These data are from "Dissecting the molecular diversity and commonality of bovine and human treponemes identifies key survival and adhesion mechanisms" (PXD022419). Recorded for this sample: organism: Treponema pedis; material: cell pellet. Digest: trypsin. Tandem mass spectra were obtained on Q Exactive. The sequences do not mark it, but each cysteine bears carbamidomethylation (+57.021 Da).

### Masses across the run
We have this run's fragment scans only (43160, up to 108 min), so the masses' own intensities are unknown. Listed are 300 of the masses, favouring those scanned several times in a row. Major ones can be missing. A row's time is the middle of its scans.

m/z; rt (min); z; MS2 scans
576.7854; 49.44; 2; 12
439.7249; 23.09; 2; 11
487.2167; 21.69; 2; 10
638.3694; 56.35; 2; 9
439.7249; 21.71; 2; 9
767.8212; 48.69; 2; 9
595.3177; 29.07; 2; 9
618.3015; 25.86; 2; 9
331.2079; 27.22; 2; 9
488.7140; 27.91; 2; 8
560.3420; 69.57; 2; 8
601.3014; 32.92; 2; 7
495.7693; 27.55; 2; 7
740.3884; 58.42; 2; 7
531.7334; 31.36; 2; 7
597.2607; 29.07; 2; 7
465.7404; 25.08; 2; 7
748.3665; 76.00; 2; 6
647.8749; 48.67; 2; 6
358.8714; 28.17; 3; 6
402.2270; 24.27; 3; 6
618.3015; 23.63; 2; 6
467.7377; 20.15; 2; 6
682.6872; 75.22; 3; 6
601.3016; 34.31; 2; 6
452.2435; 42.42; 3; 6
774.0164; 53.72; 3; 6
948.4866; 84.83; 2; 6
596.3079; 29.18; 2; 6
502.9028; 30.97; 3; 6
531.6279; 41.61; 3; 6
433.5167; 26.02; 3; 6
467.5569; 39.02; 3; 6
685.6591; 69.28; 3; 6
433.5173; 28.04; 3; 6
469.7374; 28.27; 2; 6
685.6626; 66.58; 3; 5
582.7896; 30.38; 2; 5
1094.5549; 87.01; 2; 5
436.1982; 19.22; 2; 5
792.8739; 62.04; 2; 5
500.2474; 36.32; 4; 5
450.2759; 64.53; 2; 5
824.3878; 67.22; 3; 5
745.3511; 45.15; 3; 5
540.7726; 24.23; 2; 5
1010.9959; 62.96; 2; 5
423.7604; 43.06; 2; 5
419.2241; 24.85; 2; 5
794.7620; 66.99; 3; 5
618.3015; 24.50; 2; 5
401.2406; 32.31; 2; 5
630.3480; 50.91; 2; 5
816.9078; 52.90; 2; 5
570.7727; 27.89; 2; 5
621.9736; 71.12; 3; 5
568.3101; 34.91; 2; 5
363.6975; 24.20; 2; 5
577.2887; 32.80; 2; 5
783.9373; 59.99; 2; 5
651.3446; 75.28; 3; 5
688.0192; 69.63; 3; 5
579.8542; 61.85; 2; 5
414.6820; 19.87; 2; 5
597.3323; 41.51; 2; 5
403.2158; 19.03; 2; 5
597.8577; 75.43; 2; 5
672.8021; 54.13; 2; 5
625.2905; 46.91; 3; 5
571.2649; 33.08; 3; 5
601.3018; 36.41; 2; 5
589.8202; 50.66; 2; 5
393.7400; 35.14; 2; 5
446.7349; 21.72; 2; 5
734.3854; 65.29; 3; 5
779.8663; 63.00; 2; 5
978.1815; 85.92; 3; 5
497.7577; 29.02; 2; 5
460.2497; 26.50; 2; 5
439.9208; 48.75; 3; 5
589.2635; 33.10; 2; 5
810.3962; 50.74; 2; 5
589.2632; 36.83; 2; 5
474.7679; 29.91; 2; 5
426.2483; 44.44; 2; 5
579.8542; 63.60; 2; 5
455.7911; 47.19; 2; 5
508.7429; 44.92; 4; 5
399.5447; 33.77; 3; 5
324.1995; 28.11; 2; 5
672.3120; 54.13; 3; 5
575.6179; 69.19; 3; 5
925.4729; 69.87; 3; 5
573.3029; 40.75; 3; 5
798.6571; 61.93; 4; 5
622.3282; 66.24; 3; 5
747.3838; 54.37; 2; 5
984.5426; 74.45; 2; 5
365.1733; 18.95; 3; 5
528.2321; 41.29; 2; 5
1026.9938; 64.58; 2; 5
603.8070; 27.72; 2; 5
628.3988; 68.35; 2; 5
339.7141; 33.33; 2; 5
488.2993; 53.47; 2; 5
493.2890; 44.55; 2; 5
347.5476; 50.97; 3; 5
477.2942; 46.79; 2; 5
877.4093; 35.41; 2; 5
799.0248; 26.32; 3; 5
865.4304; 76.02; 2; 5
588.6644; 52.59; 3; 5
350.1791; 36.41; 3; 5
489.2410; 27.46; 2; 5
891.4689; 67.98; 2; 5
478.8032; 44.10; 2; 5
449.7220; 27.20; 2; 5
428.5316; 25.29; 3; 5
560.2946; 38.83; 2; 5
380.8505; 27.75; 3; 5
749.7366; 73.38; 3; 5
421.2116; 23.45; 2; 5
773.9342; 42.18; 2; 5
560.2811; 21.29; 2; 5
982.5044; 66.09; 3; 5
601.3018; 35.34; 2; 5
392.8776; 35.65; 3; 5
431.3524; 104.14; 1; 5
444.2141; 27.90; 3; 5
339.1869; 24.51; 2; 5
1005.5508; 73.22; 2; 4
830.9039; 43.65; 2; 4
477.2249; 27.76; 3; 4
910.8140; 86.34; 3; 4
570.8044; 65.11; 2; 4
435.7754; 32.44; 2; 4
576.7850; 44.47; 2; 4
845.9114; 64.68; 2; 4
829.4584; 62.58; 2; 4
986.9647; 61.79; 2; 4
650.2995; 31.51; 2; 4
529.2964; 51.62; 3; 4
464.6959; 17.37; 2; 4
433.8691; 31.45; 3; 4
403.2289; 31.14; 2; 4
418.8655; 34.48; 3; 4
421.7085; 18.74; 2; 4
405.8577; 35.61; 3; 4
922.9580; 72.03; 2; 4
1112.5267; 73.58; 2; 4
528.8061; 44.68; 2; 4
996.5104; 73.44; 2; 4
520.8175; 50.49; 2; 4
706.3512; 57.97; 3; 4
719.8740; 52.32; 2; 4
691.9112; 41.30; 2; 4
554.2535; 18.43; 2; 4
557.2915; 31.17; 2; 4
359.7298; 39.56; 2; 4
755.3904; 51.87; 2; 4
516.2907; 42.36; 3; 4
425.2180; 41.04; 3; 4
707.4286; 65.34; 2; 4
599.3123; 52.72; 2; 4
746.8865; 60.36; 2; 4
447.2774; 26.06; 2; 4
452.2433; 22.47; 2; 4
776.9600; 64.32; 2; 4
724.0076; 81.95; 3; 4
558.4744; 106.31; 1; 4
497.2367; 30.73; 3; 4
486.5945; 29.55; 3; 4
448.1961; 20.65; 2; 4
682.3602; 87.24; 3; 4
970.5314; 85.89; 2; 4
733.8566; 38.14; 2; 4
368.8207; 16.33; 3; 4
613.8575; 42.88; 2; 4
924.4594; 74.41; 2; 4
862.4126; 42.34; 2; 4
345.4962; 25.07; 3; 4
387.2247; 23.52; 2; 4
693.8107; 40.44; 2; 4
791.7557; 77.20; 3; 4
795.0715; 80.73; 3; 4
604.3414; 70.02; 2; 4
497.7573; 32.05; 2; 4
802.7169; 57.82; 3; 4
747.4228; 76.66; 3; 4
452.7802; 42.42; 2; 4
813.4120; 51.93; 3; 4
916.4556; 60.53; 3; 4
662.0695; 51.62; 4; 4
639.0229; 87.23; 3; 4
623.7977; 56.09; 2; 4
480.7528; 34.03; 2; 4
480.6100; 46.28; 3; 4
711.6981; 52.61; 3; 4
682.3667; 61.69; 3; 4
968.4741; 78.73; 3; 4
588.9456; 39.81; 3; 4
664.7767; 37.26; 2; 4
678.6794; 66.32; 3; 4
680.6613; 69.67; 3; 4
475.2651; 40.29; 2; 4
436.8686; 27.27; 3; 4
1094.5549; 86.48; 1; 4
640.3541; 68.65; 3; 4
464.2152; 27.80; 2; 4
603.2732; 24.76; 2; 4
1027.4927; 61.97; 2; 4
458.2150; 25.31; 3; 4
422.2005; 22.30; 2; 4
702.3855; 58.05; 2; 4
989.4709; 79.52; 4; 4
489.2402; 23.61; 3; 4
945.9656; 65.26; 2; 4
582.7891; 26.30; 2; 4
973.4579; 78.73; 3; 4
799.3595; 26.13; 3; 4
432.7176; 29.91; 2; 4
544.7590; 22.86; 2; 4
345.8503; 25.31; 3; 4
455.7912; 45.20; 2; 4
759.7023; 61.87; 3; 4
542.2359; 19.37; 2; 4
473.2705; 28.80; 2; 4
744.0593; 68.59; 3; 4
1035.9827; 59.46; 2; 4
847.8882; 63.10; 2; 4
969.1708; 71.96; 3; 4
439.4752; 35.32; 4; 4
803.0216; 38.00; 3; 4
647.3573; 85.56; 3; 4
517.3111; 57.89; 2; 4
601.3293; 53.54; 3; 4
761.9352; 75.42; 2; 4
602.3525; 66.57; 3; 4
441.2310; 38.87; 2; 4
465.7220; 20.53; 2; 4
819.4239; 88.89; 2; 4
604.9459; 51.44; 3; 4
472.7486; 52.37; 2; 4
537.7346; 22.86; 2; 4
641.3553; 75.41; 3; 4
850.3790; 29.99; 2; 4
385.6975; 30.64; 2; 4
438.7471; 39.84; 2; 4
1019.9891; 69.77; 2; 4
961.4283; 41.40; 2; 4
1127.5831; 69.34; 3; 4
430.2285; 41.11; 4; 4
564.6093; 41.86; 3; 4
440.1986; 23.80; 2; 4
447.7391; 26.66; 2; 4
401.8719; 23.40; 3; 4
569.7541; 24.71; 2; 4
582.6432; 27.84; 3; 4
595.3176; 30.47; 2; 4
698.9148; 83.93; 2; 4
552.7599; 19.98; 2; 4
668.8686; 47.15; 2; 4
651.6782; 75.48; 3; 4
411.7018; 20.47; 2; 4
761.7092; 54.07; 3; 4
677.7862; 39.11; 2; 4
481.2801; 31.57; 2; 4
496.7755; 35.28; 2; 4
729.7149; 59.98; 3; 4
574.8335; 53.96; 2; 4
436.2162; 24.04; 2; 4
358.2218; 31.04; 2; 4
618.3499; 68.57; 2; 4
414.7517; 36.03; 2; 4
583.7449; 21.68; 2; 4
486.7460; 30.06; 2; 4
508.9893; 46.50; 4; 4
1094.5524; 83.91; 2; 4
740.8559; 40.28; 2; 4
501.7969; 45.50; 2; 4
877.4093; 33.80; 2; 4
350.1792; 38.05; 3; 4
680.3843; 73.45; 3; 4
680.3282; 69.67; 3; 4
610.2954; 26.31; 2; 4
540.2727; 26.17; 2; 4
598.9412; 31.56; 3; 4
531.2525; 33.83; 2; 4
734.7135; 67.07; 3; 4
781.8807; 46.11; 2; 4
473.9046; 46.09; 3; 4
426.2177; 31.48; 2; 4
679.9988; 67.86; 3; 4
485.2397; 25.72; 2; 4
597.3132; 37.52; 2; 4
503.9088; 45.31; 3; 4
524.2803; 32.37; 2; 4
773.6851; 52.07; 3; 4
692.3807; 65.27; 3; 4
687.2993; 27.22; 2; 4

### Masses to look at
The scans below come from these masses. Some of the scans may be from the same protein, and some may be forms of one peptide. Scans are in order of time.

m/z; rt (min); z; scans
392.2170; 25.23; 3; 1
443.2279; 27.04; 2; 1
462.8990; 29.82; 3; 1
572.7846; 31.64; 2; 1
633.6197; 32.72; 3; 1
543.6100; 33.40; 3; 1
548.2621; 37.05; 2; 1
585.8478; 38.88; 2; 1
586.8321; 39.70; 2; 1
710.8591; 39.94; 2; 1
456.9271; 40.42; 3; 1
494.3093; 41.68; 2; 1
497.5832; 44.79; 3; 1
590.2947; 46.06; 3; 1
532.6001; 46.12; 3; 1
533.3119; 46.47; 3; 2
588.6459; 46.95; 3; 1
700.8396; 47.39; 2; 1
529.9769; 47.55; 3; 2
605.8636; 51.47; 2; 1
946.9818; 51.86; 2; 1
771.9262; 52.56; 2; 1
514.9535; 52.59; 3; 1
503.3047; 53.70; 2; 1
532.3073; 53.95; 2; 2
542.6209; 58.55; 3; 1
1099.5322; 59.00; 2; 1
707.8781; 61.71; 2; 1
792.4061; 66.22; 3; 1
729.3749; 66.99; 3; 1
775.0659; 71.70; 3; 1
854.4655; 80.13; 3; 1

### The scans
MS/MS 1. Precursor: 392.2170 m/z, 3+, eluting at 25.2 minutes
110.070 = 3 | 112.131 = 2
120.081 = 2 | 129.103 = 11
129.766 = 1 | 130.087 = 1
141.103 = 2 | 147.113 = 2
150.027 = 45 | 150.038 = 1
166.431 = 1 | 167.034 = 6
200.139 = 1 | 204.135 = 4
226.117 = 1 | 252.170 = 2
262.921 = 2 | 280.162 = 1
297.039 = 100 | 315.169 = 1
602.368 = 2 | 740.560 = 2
Marked peaks: -
Interpretation: no peptide assigned

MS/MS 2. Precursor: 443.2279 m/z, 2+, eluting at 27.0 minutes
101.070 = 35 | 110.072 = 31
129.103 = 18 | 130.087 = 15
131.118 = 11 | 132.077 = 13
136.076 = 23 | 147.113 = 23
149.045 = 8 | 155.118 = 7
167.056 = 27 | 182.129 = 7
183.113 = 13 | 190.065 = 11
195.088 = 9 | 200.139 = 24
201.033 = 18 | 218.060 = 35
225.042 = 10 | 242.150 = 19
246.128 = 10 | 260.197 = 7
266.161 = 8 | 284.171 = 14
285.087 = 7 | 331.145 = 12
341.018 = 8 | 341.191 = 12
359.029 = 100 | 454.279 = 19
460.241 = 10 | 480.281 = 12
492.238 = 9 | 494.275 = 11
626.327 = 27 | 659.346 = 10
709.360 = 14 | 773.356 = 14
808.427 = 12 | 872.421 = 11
Marked peaks: 147.113: y1 | 260.197: y2 | 480.281: y4 | 129.103: y1-H2O | 130.087: y1-NH3 | 626.327: y5-NH3 | 101.070: imm. Q | 136.076: imm. Y
Interpretation: NQYGYLK
ID confidence: strong
From: Lipoprotein (TPE_2011, S5ZVZ0, Treponema pedis)
Likely also present: GCIQVM(ox)GDLGHK (3+, m/z 444.21): 218.060: b2 | 284.171: y2 | 331.145: b3 | 341.191: y3 | 454.279: y4 | 773.356: y7

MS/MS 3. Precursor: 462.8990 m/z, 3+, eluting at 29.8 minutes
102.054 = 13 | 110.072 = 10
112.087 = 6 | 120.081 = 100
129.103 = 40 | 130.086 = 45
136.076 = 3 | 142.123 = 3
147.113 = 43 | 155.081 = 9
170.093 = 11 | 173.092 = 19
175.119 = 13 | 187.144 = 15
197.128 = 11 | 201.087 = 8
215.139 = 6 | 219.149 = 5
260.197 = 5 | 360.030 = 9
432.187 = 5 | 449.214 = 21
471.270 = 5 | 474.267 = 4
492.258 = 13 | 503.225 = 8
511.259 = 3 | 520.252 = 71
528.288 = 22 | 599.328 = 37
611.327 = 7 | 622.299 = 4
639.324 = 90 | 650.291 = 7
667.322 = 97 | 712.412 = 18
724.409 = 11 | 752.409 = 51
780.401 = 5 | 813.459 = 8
Marked peaks: 175.119: y1 | 474.267: y4 | 611.327: y5 | 724.409: y6 | 102.054: imm. E | 110.072: imm. H | 112.087: imm. R-NH3
Interpretation: NMASSTALHEAVR
ID confidence: strong
From: Ankyrin repeat-containing protein (TPE_0240, S6A2J8, Treponema pedis)
Likely also present: RYEAFIK (2+, m/z 463.76): 147.113: y1 | 260.197: y2 | 449.214: b3 | 520.252: b4 | 667.322: b5 | 780.401: b6

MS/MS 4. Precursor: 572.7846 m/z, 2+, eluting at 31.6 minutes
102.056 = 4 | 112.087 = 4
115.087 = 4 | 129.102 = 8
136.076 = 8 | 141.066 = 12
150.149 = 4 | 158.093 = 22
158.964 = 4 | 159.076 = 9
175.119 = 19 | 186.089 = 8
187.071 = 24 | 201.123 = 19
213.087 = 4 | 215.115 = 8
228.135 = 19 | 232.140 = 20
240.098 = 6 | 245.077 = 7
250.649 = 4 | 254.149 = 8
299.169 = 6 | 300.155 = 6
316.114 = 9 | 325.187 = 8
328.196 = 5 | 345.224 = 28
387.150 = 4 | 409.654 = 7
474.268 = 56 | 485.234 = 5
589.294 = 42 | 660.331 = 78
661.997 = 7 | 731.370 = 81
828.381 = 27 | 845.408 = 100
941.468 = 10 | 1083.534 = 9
Marked peaks: 175.119: y1 | 232.140: y2 | 345.224: y3 | 474.268: y4 | 589.294: y5 | 660.331: y6 | 731.370: y7 | 845.408: y8 | 187.071: b2 | 300.155: b3 | 485.234: b5 | 158.093: y1-NH3 | 215.115: y2-NH3 | 328.196: y3-NH3 | 828.381: y8-NH3 | 941.468: y9-NH3 | 159.076: a2 | 186.089: internal NA | 228.135: internal IN | 245.077: internal DE | 299.169: internal INA | 316.114: internal ADE | 387.150: internal AADE | 102.056: imm. E | 112.087: imm. R-NH3
Interpretation: ADINAADEIGR
ID confidence: very strong
From: Ankyrin repeat-containing protein (TPE_0240, S6A2J8, Treponema pedis)

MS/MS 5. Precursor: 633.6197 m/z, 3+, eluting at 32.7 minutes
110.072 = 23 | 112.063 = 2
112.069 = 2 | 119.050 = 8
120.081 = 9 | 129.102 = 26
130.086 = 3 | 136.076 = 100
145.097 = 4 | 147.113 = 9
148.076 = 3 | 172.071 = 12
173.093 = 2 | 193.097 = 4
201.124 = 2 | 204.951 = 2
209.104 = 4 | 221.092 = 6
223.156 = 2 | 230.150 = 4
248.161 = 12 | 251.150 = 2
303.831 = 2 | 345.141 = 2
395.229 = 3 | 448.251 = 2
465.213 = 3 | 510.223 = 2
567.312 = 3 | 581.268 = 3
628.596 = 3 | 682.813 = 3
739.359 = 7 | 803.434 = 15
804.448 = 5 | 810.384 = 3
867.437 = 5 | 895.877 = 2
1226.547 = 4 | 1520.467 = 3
Marked peaks: 147.113: y1 | 248.161: y2 | 395.229: y3 | 567.312: y5 | 739.359: y7 | 1226.547: y12 | 221.092: b2 | 129.102: y1-H2O | 130.086: y1-NH3 | 230.150: y2-H2O | 448.251: y4-H2O | 193.097: a2 | 145.097: internal TA-CO | 173.093: internal TA | 209.104: internal HA | 223.156: internal IH-CO | 251.150: internal IH | 345.141: internal DTAG | 110.072: imm. H | 120.081: imm. F | 136.076: imm. Y
Interpretation: YGSDIHAEDTAGDTAFTK
ID confidence: strong
From: Ankyrin repeat-containing protein (TPE_0240, S6A2J8, Treponema pedis)

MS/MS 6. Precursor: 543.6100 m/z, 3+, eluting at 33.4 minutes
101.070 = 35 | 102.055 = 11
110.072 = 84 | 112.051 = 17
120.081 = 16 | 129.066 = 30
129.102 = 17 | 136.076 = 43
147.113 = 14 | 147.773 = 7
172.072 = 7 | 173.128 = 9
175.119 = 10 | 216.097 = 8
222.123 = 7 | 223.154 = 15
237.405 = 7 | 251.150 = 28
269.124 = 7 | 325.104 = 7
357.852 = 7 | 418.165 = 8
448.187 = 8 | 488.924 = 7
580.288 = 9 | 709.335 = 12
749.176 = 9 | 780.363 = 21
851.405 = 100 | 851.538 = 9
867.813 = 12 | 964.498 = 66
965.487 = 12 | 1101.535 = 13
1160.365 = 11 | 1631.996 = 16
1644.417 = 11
Marked peaks: 175.119: y1 | 580.288: y4 | 709.335: y5 | 780.363: y6 | 851.405: y7 | 964.498: y8 | 1101.535: y9 | 129.066: b2 | 101.070: a2 | 172.072: internal GN | 216.097: internal NT | 223.154: internal LH-CO | 251.150: internal LH | 102.055: imm. E | 110.072: imm. H | 136.076: imm. Y
Interpretation: AGNTALHIAAEQNYR
ID confidence: very strong
From: Ankyrin repeat-containing protein (TPE_0240, S6A2J8, Treponema pedis)

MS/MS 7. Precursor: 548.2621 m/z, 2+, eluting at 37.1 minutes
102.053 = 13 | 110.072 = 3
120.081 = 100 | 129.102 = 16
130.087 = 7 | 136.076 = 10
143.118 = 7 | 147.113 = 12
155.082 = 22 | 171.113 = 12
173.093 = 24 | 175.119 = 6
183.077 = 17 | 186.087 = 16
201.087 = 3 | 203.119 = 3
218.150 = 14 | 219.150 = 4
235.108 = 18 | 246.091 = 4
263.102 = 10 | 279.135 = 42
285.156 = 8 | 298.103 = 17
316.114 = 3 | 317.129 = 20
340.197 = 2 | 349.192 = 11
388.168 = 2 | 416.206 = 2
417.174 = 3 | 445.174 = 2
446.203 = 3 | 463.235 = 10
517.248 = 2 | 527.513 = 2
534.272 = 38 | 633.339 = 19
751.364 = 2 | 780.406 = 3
Marked peaks: 147.113: y1 | 218.150: y2 | 349.192: y3 | 463.235: y4 | 534.272: y5 | 633.339: y6 | 780.406: y7 | 201.087: b2 | 316.114: b3 | 129.102: y1-H2O | 130.087: y1-NH3 | 446.203: y4-NH3 | 517.248: y5-NH3 | 183.077: b2-H2O | 298.103: b3-H2O | 445.174: b4-H2O | 102.053: a1 | 173.093: a2 | 143.118: internal VA-CO | 171.113: internal VA | 186.087: internal AN | 235.108: internal DF-CO | 246.091: internal NM | 263.102: internal DF | 285.156: internal VAN | 317.129: internal ANM | 388.168: internal ANMA | 120.081: imm. F
Interpretation: EADFVANMAK
ID confidence: very strong
From: Lipoprotein (TPE_2011, S5ZVZ0, Treponema pedis)

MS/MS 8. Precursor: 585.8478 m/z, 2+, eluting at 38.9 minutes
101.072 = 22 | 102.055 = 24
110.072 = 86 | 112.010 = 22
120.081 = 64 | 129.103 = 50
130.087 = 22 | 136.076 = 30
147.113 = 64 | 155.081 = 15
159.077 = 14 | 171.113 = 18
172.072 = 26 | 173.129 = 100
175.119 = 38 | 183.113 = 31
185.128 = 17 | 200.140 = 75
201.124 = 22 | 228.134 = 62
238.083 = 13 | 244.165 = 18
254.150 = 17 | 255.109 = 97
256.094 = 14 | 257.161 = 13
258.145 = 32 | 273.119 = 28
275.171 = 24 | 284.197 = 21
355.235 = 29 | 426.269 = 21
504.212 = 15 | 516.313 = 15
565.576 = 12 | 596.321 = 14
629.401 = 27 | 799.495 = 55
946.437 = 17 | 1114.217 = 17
Marked peaks: 147.113: y1 | 275.171: y2 | 516.313: y5 | 629.401: y6 | 799.495: y8 | 172.072: b2 | 273.119: b3 | 129.103: y1-H2O | 130.087: y1-NH3 | 257.161: y2-H2O | 258.145: y2-NH3 | 255.109: b3-H2O | 256.094: b3-NH3 | 284.197: internal AVL | 355.235: internal AVLA | 101.072: imm. Q
Interpretation: NGTVAVLAAVQK
ID confidence: very strong
From: Ankyrin repeat-containing protein (TPE_0240, S6A2J8, Treponema pedis)

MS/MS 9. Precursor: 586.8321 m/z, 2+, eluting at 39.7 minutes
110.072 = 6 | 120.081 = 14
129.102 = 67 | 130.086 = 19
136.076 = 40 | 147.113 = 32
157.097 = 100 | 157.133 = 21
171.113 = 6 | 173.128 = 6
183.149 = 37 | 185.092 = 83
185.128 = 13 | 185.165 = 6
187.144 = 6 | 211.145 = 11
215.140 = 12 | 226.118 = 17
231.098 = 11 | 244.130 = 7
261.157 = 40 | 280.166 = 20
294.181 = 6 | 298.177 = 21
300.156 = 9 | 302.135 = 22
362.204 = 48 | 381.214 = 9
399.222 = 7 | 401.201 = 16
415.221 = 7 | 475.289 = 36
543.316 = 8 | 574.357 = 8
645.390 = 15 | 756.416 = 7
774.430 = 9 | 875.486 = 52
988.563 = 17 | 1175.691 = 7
Marked peaks: 147.113: y1 | 261.157: y2 | 362.204: y3 | 475.289: y4 | 574.357: y5 | 645.390: y6 | 774.430: y7 | 875.486: y8 | 988.563: y9 | 543.316: y10++ | 185.092: b2 | 298.177: b3 | 399.222: b4 | 129.102: y1-H2O | 130.086: y1-NH3 | 244.130: y2-NH3 | 756.416: y7-H2O | 280.166: b3-H2O | 381.214: b4-H2O | 157.097: a2 | 171.113: internal AV | 183.149: internal PL-CO | 187.144: internal LT-CO | 211.145: internal PL | 215.140: internal LT | 231.098: internal TE | 300.156: internal EAV | 302.135: internal TEA | 401.201: internal TEAV | 415.221: internal LTEA
Interpretation: SPLTEAVLTNK
ID confidence: very strong
From: Ankyrin repeat-containing protein (TPE_0240, S6A2J8, Treponema pedis)

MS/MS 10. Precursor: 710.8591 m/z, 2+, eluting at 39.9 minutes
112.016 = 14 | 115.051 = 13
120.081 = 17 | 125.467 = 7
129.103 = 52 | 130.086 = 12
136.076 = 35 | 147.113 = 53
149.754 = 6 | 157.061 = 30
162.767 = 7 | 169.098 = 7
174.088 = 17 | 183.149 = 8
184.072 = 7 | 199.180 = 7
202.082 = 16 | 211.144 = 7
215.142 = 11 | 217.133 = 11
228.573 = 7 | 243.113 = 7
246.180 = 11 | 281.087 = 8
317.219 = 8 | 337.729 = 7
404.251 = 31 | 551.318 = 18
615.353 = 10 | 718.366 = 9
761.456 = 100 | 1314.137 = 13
Marked peaks: 147.113: y1 | 246.180: y2 | 317.219: y3 | 404.251: y4 | 551.318: y5 | 761.456: y7 | 202.082: b2 | 129.103: y1-H2O | 130.086: y1-NH3 | 184.072: b2-H2O | 174.088: a2 | 183.149: internal PL-CO | 211.144: internal PL | 615.353: internal PLFSAV | 120.081: imm. F
Interpretation: NSNNETPLFSAVK
ID confidence: very strong
From: Ankyrin repeat-containing protein (TPE_0240, S6A2J8, Treponema pedis)

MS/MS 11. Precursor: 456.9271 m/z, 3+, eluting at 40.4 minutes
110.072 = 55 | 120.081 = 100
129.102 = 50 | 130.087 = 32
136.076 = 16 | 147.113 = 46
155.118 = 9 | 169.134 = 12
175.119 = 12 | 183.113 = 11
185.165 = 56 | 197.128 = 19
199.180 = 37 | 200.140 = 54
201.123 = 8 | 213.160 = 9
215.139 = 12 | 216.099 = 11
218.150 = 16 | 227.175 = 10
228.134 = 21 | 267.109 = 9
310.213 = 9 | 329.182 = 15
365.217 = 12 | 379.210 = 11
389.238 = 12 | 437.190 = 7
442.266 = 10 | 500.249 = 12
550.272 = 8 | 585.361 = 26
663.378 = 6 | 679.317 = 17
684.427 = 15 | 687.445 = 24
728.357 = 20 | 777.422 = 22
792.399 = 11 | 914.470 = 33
Marked peaks: 147.113: y1 | 218.150: y2 | 365.217: y3 | 183.113: y3++ | 663.378: y6 | 914.470: y8 | 213.160: b2 | 777.422: b7 | 129.102: y1-H2O | 130.087: y1-NH3 | 200.140: y2-H2O | 201.123: y2-NH3 | 185.165: a2 | 199.180: internal LI-CO | 227.175: internal LI | 228.134: internal NI | 267.109: internal EH | 437.190: internal HNAN | 110.072: imm. H | 120.081: imm. F
Interpretation: VLIEHNANIFAK
ID confidence: very strong
From: Ankyrin repeat-containing protein (TPE_0240, S6A2J8, Treponema pedis)

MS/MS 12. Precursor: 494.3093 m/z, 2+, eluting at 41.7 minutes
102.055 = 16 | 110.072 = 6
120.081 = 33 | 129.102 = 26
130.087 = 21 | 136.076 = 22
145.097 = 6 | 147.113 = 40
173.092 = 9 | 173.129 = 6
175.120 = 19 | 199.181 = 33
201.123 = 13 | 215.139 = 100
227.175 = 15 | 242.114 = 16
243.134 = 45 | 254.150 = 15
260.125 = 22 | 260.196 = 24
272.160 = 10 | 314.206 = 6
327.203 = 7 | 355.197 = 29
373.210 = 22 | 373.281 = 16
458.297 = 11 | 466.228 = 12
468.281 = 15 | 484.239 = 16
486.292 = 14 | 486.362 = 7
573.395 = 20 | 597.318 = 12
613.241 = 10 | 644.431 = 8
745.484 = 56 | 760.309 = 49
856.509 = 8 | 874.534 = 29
Marked peaks: 147.113: y1 | 260.196: y2 | 373.281: y3 | 486.362: y4 | 573.395: y5 | 644.431: y6 | 745.484: y7 | 874.534: y8 | 243.134: b2 | 129.102: y1-H2O | 130.087: y1-NH3 | 314.206: y6-NH3++ | 856.509: y8-H2O | 484.239: b5-H2O | 597.318: b6-H2O | 215.139: a2 | 145.097: internal TA-CO | 173.092: internal TA | 173.129: internal SL-CO | 199.181: internal LL-CO | 201.123: internal SL | 227.175: internal LL | 242.114: internal TAS-H2O | 254.150: internal ASL-H2O | 260.125: internal TAS | 272.160: internal ASL | 373.210: internal TASL | 102.055: imm. E
Interpretation: IETASLLIK
ID confidence: very strong
From: Ankyrin repeat-containing protein (TPE_0240, S6A2J8, Treponema pedis)

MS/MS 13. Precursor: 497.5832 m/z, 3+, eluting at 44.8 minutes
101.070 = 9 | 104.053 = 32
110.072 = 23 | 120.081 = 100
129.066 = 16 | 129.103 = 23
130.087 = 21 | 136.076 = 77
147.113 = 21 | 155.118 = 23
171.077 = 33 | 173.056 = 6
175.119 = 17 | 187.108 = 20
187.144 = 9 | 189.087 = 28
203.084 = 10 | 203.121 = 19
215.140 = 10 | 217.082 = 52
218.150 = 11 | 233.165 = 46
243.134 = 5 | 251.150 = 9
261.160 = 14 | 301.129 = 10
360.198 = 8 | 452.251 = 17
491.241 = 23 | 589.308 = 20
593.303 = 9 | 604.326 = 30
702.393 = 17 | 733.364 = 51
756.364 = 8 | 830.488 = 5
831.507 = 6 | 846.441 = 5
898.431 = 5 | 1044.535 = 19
Marked peaks: 147.113: y1 | 218.150: y2 | 452.251: y4 | 589.308: y5 | 702.393: y6 | 217.082: b2 | 129.103: y1-H2O | 130.087: y1-NH3 | 189.087: a2 | 104.053: imm. M | 110.072: imm. H | 136.076: imm. Y
Interpretation: TDVMGDGLLHYAAK
ID confidence: very strong
From: Ankyrin repeat-containing protein (TPE_0240, S6A2J8, Treponema pedis)
Likely also present: FLEIMANR (2+, m/z 497.26): 175.119: y1 | 261.160: b2 | 360.198: y3 | 491.241: y4 | 604.326: y5 | 733.364: y6

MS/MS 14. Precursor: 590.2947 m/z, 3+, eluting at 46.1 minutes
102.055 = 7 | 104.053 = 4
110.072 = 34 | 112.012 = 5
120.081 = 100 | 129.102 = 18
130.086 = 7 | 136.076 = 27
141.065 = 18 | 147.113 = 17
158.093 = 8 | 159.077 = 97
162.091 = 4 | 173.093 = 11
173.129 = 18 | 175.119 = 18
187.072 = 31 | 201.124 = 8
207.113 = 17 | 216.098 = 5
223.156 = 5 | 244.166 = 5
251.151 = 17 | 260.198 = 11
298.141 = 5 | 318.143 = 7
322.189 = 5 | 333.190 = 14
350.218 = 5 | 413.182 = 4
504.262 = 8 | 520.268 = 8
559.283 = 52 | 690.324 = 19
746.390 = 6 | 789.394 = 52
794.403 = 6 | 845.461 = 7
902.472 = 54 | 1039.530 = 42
Marked peaks: 175.119: y1 | 333.190: y3 | 559.283: y5 | 690.324: y6 | 789.394: y7 | 902.472: y8 | 1039.530: y9 | 520.268: y9++ | 187.072: b2 | 158.093: y1-NH3 | 159.077: a2 | 173.093: internal TA | 216.098: internal NT | 223.156: internal LH-CO | 251.151: internal LH | 298.141: internal PEA | 322.189: internal ALH | 350.218: internal HLV | 102.055: imm. E | 104.053: imm. M | 110.072: imm. H
Interpretation: DASGNTALHLVMPEASR
ID confidence: very strong
From: Ankyrin repeat-containing protein (TPE_0240, S6A2J8, Treponema pedis)

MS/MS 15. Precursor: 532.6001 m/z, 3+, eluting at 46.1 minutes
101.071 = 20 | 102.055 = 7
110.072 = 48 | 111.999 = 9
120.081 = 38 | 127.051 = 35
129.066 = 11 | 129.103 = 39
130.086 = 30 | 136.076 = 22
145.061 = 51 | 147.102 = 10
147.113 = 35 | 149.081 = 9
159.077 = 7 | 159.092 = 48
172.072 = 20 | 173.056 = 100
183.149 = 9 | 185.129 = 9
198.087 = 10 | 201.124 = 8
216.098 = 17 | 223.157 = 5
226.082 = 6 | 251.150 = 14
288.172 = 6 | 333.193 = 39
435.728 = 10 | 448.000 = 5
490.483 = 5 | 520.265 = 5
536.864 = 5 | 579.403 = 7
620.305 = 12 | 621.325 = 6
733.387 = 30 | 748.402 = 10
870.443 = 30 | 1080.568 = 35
Marked peaks: 147.113: y1 | 333.193: y2 | 620.305: y5 | 733.387: y6 | 870.443: y7 | 435.728: y7++ | 173.056: b2 | 129.103: y1-H2O | 130.086: y1-NH3 | 226.082: b3-H2O | 145.061: a2 | 216.098: a3 | 101.071: internal GA-CO | 129.066: internal GA | 159.077: internal AS | 172.072: internal GN | 185.129: internal LA | 223.157: internal LH-CO | 251.150: internal LH | 102.055: imm. E | 110.072: imm. H | 159.092: imm. W
Interpretation: DGAGNTPLHLASEWK
ID confidence: very strong
From: Ankyrin repeat-containing protein (TPE_0240, S6A2J8, Treponema pedis)

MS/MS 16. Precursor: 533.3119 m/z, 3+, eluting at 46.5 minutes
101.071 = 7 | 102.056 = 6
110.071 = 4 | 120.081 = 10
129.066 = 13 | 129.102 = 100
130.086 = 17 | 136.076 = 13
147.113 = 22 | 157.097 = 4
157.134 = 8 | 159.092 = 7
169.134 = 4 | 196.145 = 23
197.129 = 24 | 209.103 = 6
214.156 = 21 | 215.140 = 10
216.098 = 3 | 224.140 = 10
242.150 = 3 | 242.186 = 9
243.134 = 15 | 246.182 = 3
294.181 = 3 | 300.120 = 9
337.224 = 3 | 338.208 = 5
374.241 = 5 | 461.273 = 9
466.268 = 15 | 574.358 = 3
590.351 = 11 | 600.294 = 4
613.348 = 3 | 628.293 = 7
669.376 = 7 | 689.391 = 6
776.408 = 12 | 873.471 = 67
Marked peaks: 147.113: y1 | 246.182: y2 | 374.241: y4 | 461.273: y5 | 574.358: y6 | 689.391: y7 | 873.471: y9 | 242.150: b2 | 129.102: y1-H2O | 130.086: y1-NH3 | 613.348: y12-H2O++ | 224.140: b2-H2O | 337.224: b3-H2O | 338.208: b3-NH3 | 466.268: b4-H2O | 101.071: a1 | 214.156: a2 | 129.066: internal GA | 215.140: internal LE-CO | 216.098: internal SGA | 242.186: internal LK | 243.134: internal LE | 300.120: internal PSD | 102.056: imm. E
Interpretation: QILELKPSDLSGAVK
ID confidence: very strong
From: Lipoprotein (TPE_2011, S5ZVZ0, Treponema pedis)

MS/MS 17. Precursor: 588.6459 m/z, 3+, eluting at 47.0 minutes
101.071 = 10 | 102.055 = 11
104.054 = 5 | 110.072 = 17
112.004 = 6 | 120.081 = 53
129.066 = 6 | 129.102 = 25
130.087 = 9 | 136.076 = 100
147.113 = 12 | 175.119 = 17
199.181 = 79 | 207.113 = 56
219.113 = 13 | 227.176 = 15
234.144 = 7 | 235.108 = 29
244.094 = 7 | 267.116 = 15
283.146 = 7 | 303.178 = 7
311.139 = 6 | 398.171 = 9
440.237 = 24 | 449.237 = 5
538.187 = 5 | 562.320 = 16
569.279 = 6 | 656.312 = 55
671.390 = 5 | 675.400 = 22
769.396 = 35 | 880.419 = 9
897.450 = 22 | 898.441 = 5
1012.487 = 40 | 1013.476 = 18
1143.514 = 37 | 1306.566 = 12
Marked peaks: 147.113: y1 | 234.144: y2 | 449.237: y4 | 562.320: y5 | 675.400: y6 | 129.102: y1-H2O | 130.087: y1-NH3 | 102.055: imm. E | 120.081: imm. F
Interpretation: NGDIKFDEAVILNTSK
ID confidence: strong
From: Lipoprotein (TPE_2011, S5ZVZ0, Treponema pedis)

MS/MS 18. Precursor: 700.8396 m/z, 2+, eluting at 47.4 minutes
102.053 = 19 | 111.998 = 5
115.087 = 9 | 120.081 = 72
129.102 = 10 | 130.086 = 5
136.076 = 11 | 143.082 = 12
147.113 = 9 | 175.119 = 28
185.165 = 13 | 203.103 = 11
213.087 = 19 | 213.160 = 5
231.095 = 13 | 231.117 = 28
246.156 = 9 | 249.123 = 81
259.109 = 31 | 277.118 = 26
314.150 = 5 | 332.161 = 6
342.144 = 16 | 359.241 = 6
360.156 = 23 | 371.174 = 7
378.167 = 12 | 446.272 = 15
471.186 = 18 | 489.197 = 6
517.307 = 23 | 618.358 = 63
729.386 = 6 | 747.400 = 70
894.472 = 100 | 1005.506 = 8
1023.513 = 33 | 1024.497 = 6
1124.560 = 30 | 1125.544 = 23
Marked peaks: 175.119: y1 | 246.156: y2 | 359.241: y3 | 446.272: y4 | 517.307: y5 | 618.358: y6 | 747.400: y7 | 894.472: y8 | 1023.513: y9 | 1124.560: y10 | 277.118: b2 | 378.167: b3 | 729.386: y7-H2O | 1005.506: y9-H2O | 259.109: b2-H2O | 360.156: b3-H2O | 489.197: b4-H2O | 102.053: a1 | 249.123: a2 | 120.081: imm. F
Interpretation: EFTEFETASLAR
ID confidence: very strong
From: Ankyrin repeat-containing protein (TPE_0240, S6A2J8, Treponema pedis)

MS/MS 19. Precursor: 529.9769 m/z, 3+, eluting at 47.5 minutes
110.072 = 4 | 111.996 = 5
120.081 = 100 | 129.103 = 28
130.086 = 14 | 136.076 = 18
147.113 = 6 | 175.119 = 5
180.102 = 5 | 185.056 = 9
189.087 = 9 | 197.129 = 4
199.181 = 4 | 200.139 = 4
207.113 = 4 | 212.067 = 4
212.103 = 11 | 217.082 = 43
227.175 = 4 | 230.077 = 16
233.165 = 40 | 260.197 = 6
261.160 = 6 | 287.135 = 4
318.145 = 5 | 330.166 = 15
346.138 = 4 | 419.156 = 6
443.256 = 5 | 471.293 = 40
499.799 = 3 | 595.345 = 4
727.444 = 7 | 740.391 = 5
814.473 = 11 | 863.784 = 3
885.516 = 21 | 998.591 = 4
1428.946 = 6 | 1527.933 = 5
Marked peaks: 147.113: y1 | 260.197: y2 | 471.293: y4 | 727.444: y7 | 814.473: y8 | 885.516: y9 | 443.256: y9++ | 998.591: y10 | 499.799: y10++ | 261.160: b2 | 129.103: y1-H2O | 130.086: y1-NH3 | 233.165: a2 | 189.087: internal SE-CO | 199.181: internal LL-CO | 200.139: internal AK | 212.103: internal PN | 217.082: internal SE | 227.175: internal LL | 287.135: internal ASGA | 330.166: internal SEL | 120.081: imm. F
Interpretation: LFSELLASGAKPNIK
ID confidence: very strong
From: Ankyrin repeat-containing protein (TPE_0240, S6A2J8, Treponema pedis)

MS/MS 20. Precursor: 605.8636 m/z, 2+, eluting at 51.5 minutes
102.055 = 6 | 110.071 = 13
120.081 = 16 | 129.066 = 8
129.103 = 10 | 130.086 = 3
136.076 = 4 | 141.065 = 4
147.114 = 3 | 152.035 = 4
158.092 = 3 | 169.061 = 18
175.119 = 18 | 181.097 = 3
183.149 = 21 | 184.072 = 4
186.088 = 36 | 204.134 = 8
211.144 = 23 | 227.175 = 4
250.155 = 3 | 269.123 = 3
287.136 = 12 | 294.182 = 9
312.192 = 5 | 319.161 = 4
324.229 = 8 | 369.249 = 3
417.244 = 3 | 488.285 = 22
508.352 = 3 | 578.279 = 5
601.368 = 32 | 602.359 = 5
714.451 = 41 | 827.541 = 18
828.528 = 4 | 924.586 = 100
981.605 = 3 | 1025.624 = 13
Marked peaks: 175.119: y1 | 417.244: y3 | 488.285: y4 | 601.368: y5 | 714.451: y6 | 827.541: y7 | 924.586: y8 | 1025.624: y9 | 186.088: b2 | 287.136: b3 | 169.061: b2-NH3 | 269.123: b3-H2O | 158.092: a2 | 183.149: internal PL-CO | 211.144: internal PL | 227.175: internal LI | 294.182: internal TPL-H2O | 312.192: internal TPL | 324.229: internal PLI | 508.352: internal PLILA | 102.055: imm. E
Interpretation: GQTPLILAIER
ID confidence: very strong
From: Ankyrin repeat-containing protein (TPE_0240, S6A2J8, Treponema pedis)

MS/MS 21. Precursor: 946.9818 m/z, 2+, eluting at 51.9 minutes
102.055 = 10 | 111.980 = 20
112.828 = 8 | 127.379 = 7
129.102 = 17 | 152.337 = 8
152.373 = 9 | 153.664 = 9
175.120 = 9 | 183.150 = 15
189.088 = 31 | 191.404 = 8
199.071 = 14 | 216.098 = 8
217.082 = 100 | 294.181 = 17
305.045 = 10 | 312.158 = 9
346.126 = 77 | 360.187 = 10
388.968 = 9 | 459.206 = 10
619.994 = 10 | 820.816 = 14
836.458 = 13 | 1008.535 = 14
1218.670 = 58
Marked peaks: 294.181: y2 | 836.458: y8 | 1008.535: y10 | 1218.670: y12 | 217.082: b2 | 346.126: b3 | 459.206: b4 | 129.102: y1-H2O | 199.071: b2-H2O | 189.088: a2 | 216.098: internal AGS | 102.055: imm. E
Interpretation: SEEISEPITAGSEVAVFK
ID confidence: strong
From: Lipoprotein (TPE_2011, S5ZVZ0, Treponema pedis)

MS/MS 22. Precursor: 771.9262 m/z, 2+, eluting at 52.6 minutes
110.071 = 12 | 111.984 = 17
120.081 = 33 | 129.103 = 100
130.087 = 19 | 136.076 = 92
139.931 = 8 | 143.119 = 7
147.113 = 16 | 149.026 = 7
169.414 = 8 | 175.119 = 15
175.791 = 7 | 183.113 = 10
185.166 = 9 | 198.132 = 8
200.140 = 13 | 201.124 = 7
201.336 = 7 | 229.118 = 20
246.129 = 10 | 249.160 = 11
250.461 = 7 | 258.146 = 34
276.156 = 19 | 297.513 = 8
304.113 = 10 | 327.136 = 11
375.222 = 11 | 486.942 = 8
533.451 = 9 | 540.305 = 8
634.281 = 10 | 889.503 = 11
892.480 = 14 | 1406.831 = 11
Marked peaks: 147.113: y1 | 276.156: y2 | 375.222: y3 | 200.140: b2 | 892.480: b8 | 129.103: y1-H2O | 130.087: y1-NH3 | 258.146: y2-H2O | 183.113: b2-NH3 | 304.113: internal STD | 136.076: imm. Y
Interpretation: KASTDIIYYLVEK
ID confidence: strong
From: Ankyrin repeat-containing protein (TPE_0240, S6A2J8, Treponema pedis)

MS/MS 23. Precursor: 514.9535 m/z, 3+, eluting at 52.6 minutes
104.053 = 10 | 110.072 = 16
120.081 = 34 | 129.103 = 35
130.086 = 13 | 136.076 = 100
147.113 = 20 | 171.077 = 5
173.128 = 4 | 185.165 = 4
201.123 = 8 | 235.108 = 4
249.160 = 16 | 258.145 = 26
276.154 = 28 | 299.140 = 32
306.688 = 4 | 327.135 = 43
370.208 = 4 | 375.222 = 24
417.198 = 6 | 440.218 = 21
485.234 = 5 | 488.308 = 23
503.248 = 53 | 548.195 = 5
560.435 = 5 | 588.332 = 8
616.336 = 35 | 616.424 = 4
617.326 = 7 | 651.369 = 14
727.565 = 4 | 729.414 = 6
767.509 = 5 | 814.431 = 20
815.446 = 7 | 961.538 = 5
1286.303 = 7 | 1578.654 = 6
Same neutral mass as scan 22, in a different charge state and at about the same time. Recurring here: that scan's y1, y2 and y3.
Marked peaks: 147.113: y1 | 276.154: y2 | 375.222: y3 | 488.308: y4 | 651.369: y5 | 814.431: y6 | 503.248: b5 | 616.336: b6 | 729.414: b7 | 129.103: y1-H2O | 130.086: y1-NH3 | 258.145: y2-H2O | 370.208: b4-H2O | 485.234: b5-H2O | 588.332: a6 | 299.140: internal YY-CO | 327.135: internal YY | 417.198: internal STDI | 440.218: internal IYY | 136.076: imm. Y
Interpretation: KASTDIIYYLVEK
ID confidence: very strong
From: Ankyrin repeat-containing protein (TPE_0240, S6A2J8, Treponema pedis)

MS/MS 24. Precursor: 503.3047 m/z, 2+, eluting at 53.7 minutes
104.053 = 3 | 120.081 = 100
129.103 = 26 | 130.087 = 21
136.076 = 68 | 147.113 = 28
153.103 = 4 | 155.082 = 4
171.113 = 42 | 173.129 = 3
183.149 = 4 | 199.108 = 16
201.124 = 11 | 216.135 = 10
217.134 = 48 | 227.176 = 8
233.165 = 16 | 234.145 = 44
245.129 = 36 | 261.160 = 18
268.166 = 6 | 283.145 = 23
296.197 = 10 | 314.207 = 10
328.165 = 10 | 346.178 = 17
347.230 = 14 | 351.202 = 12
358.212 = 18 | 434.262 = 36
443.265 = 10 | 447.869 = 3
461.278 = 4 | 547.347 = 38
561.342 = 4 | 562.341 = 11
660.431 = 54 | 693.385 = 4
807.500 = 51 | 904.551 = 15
Marked peaks: 147.113: y1 | 234.145: y2 | 347.230: y3 | 434.262: y4 | 547.347: y5 | 660.431: y6 | 807.500: y7 | 904.551: y8 | 199.108: b2 | 346.178: b3 | 129.103: y1-H2O | 130.087: y1-NH3 | 216.135: y2-H2O | 328.165: b3-H2O | 171.113: a2 | 173.129: internal LS-CO | 201.124: internal LS | 217.134: internal PF-CO | 227.176: internal LL | 233.165: internal FL-CO | 245.129: internal PF | 261.160: internal FL | 296.197: internal LLS-H2O | 314.207: internal LLS | 358.212: internal PFL | 461.278: internal FLLS | 120.081: imm. F
Interpretation: TPFLLSLSK
ID confidence: very strong
From: Ankyrin repeat-containing protein (TPE_0240, S6A2J8, Treponema pedis)

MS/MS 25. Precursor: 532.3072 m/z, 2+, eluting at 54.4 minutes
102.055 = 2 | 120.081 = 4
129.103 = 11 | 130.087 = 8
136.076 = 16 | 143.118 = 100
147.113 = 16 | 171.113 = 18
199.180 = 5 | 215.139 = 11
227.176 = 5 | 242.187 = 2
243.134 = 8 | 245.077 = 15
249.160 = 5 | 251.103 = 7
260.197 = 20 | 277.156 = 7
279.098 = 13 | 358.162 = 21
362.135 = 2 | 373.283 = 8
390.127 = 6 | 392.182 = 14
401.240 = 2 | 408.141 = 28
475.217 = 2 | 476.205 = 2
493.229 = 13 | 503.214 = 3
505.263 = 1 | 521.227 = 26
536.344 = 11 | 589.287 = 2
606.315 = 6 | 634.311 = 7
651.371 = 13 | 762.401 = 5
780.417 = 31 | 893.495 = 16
Marked peaks: 147.113: y1 | 260.197: y2 | 373.283: y3 | 536.344: y4 | 651.371: y5 | 780.417: y6 | 893.495: y7 | 171.113: b2 | 129.103: y1-H2O | 130.087: y1-NH3 | 242.187: y2-H2O | 762.401: y6-H2O | 143.118: a2 | 199.180: internal II-CO | 215.139: internal IE-CO | 227.176: internal II | 243.134: internal IE | 245.077: internal ED | 249.160: internal YL-CO | 251.103: internal DY-CO | 277.156: internal YL | 279.098: internal DY | 358.162: internal IED | 390.127: internal EDY-H2O | 392.182: internal DYL | 408.141: internal EDY | 505.263: internal DYLI | 521.227: internal IEDY | 102.055: imm. E | 136.076: imm. Y
Interpretation: GIIEDYLIK
ID confidence: very strong
From: Lipoprotein (TPE_2011, S5ZVZ0, Treponema pedis)

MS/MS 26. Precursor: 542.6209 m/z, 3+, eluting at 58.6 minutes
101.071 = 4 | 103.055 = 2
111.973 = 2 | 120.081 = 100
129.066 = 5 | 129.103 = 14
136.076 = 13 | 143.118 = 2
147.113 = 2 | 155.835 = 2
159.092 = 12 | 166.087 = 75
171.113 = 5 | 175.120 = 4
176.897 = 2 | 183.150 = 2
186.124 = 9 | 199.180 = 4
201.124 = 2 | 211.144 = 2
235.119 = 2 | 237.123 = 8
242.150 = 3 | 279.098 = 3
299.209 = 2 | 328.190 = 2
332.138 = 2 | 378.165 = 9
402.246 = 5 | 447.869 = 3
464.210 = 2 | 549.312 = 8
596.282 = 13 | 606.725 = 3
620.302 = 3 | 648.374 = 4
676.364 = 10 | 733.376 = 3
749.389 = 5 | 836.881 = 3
Marked peaks: 175.120: y1 | 402.246: y4 | 549.312: y5 | 749.389: y7 | 235.119: b2 | 596.282: b5 | 332.138: b3-H2O | 120.081: imm. F
Interpretation: HPDFVPLAAEFAVGR
ID confidence: strong
From: Ankyrin repeat-containing protein (TPE_0240, S6A2J8, Treponema pedis)

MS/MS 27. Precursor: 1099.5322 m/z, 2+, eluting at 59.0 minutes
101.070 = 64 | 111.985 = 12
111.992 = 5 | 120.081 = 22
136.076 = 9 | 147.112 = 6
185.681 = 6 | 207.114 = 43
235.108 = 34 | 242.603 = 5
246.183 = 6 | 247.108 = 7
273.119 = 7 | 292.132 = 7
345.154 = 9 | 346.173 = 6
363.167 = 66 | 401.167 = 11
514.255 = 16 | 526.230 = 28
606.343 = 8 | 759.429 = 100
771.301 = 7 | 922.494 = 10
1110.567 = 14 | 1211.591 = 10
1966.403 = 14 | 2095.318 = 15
Marked peaks: 147.112: y1 | 246.183: y2 | 759.429: y7 | 922.494: y8 | 1110.567: y10 | 1211.591: y11 | 235.108: b2 | 363.167: b3 | 526.230: b4 | 345.154: b3-H2O | 207.114: a2 | 273.119: internal NTG | 401.167: internal PSSE | 514.255: internal PSSEI | 101.070: imm. Q | 120.081: imm. F | 136.076: imm. Y
Interpretation: SFQYVTFNTGMYPSSEIVK
ID confidence: very strong
From: Lipoprotein (TPE_2011, S5ZVZ0, Treponema pedis)

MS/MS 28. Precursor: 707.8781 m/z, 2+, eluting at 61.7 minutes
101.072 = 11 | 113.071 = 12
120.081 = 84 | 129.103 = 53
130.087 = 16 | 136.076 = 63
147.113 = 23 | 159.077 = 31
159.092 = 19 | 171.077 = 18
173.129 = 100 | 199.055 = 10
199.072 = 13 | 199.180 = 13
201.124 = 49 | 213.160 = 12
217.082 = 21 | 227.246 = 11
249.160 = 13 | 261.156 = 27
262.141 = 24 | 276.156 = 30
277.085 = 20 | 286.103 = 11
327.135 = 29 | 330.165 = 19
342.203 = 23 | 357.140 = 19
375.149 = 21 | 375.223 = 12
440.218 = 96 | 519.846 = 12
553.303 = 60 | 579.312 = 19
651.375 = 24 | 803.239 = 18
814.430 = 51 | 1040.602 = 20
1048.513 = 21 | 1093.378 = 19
Against scan 22, the neutral mass is about 128.10 Da lighter. Recurring here: scan 22's y1, y2 and y3.
Marked peaks: 147.113: y1 | 276.156: y2 | 375.223: y3 | 651.375: y5 | 814.430: y6 | 1040.602: y8 | 159.077: b2 | 375.149: b4 | 129.103: y1-H2O | 130.087: y1-NH3 | 357.140: b4-H2O | 330.165: internal TDI | 342.203: internal DII | 440.218: internal IYY | 553.303: internal IIYY | 136.076: imm. Y
Interpretation: ASTDIIYYLVEK
ID confidence: very strong
From: Ankyrin repeat-containing protein (TPE_0240, S6A2J8, Treponema pedis)

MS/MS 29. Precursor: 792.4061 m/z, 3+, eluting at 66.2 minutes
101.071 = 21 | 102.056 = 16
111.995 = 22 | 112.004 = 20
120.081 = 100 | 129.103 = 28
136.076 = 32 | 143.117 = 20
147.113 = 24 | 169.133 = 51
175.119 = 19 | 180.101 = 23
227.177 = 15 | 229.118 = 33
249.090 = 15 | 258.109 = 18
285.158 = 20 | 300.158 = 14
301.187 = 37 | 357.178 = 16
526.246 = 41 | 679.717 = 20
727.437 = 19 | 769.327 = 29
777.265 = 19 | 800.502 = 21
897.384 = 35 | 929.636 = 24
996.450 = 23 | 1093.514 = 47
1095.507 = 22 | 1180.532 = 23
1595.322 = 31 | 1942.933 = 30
Marked peaks: 175.119: y1 | 526.246: y4 | 769.327: y6 | 897.384: y7 | 996.450: y8 | 1093.514: y9 | 1180.532: y10 | 229.118: b2 | 300.158: b3 | 285.158: internal AVN | 101.071: imm. Q | 136.076: imm. Y
Interpretation: LDAVNLLLTNGASPVQQDMYGR
ID confidence: strong
From: Ankyrin repeat-containing protein (TPE_0240, S6A2J8, Treponema pedis)

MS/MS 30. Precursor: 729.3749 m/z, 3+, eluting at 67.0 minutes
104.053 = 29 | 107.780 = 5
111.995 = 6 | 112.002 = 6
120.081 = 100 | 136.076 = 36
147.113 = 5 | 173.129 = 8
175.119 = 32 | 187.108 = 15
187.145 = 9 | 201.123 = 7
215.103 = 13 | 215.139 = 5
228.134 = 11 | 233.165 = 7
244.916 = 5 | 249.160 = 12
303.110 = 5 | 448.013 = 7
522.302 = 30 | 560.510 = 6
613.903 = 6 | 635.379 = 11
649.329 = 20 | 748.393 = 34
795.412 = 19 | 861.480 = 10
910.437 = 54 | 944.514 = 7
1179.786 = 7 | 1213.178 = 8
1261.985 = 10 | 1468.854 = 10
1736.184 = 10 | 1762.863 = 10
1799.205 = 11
Marked peaks: 175.119: y1 | 522.302: y4 | 635.379: y5 | 795.412: y6 | 910.437: y7 | 649.329: b6 | 748.393: b7 | 861.480: b8 | 173.129: internal SI-CO | 201.123: internal SI | 228.134: internal NI | 303.110: internal MGN | 104.053: imm. M | 120.081: imm. F
Interpretation: TPLHEAVIMGNIDCIFSIR
ID confidence: strong
From: Ankyrin repeat-containing protein (TPE_0240, S6A2J8, Treponema pedis)

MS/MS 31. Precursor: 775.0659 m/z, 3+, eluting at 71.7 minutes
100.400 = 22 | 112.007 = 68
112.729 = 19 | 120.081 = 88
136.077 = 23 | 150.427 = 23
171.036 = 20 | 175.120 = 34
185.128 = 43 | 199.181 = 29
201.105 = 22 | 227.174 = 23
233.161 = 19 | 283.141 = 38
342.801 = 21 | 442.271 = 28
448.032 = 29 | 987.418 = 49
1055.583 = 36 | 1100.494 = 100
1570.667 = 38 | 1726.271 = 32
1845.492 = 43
Marked peaks: 175.120: y1 | 987.418: y8 | 1100.494: y9 | 185.128: b2 | 442.271: b5 | 136.077: imm. Y
Interpretation: ALSIGLPMVQNVITDTNSMYR
ID confidence: strong
From: Ankyrin repeat-containing protein (TPE_0240, S6A2J8, Treponema pedis)

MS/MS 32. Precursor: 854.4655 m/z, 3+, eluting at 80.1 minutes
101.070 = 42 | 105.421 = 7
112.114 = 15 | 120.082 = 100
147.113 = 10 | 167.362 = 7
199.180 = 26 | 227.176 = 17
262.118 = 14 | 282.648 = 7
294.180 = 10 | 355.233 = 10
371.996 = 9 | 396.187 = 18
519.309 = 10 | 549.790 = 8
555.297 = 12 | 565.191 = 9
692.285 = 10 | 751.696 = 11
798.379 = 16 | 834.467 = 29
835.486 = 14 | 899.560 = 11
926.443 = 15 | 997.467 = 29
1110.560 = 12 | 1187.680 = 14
Marked peaks: 147.113: y1 | 294.180: y2 | 555.297: y4 | 798.379: y6 | 926.443: y7 | 997.467: y8 | 1110.560: y9 | 227.176: b2 | 355.233: b3 | 199.180: a2 | 262.118: internal FN | 101.070: imm. Q | 120.082: imm. F
Interpretation: LLQPLPSQTVFNILAQNENFFK
ID confidence: strong
From: Lipoprotein (TPE_2011, S5ZVZ0, Treponema pedis)

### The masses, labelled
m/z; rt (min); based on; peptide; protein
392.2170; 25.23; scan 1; not assigned; -
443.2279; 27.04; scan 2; NQYGYLK; Lipoprotein (S5ZVZ0)
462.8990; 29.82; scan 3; NMASSTALHEAVR; Ankyrin repeat-containing protein (S6A2J8)
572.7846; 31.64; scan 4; ADINAADEIGR; Ankyrin repeat-containing protein (S6A2J8)
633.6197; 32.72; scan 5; YGSDIHAEDTAGDTAFTK; Ankyrin repeat-containing protein (S6A2J8)
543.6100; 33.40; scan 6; AGNTALHIAAEQNYR; Ankyrin repeat-containing protein (S6A2J8)
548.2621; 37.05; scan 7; EADFVANMAK; Lipoprotein (S5ZVZ0)
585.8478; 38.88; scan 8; NGTVAVLAAVQK; Ankyrin repeat-containing protein (S6A2J8)
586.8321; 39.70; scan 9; SPLTEAVLTNK; Ankyrin repeat-containing protein (S6A2J8)
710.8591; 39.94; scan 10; NSNNETPLFSAVK; Ankyrin repeat-containing protein (S6A2J8)
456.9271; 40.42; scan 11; VLIEHNANIFAK; Ankyrin repeat-containing protein (S6A2J8)
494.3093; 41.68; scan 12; IETASLLIK; Ankyrin repeat-containing protein (S6A2J8)
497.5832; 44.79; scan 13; TDVMGDGLLHYAAK; Ankyrin repeat-containing protein (S6A2J8)
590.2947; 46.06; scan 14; DASGNTALHLVMPEASR; Ankyrin repeat-containing protein (S6A2J8)
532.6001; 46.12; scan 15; DGAGNTPLHLASEWK; Ankyrin repeat-containing protein (S6A2J8)
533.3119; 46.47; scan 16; QILELKPSDLSGAVK; Lipoprotein (S5ZVZ0)
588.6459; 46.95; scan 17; NGDIKFDEAVILNTSK; Lipoprotein (S5ZVZ0)
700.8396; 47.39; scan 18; EFTEFETASLAR; Ankyrin repeat-containing protein (S6A2J8)
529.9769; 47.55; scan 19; LFSELLASGAKPNIK; Ankyrin repeat-containing protein (S6A2J8)
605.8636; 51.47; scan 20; GQTPLILAIER; Ankyrin repeat-containing protein (S6A2J8)
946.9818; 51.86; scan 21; SEEISEPITAGSEVAVFK; Lipoprotein (S5ZVZ0)
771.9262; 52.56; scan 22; KASTDIIYYLVEK; Ankyrin repeat-containing protein (S6A2J8)
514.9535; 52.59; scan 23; KASTDIIYYLVEK; Ankyrin repeat-containing protein (S6A2J8)
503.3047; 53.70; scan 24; TPFLLSLSK; Ankyrin repeat-containing protein (S6A2J8)
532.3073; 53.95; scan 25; GIIEDYLIK; Lipoprotein (S5ZVZ0)
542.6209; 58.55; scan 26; HPDFVPLAAEFAVGR; Ankyrin repeat-containing protein (S6A2J8)
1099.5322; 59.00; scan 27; SFQYVTFNTGMYPSSEIVK; Lipoprotein (S5ZVZ0)
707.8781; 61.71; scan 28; ASTDIIYYLVEK; Ankyrin repeat-containing protein (S6A2J8)
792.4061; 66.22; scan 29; LDAVNLLLTNGASPVQQDMYGR; Ankyrin repeat-containing protein (S6A2J8)
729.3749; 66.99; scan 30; TPLHEAVIMGNIDCIFSIR; Ankyrin repeat-containing protein (S6A2J8)
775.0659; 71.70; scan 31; ALSIGLPMVQNVITDTNSMYR; Ankyrin repeat-containing protein (S6A2J8)
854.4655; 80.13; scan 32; LLQPLPSQTVFNILAQNENFFK; Lipoprotein (S5ZVZ0)

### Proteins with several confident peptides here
- Scans 2, 7, 16, 17, 21, 25, 27 and 32: 8 peptides of Lipoprotein (TPE_2011, S5ZVZ0, Treponema pedis). These scans cover residues 60-66, 182-191, 195-213, 247-262, 291-305, 344-352, 395-416 and 423-440 of its 511 residues.
- Scans 3, 4, 5, 6, 8, 9, 10, 11, 12, 13, 14, 15, 18, 19, 20, 22, 23, 24, 26, 28, 29, 30 and 31: 22 peptides of Ankyrin repeat-containing protein (TPE_0240, S6A2J8, Treponema pedis). These scans cover residues 115-126, 226-237, 276-288, 292-300, 309-325, 328-342, 380-390, 402-440, 455-467, 477-491, 539-553, 572-584, 674-736, 751-759, 812-823 and 857-885 of its 930 residues.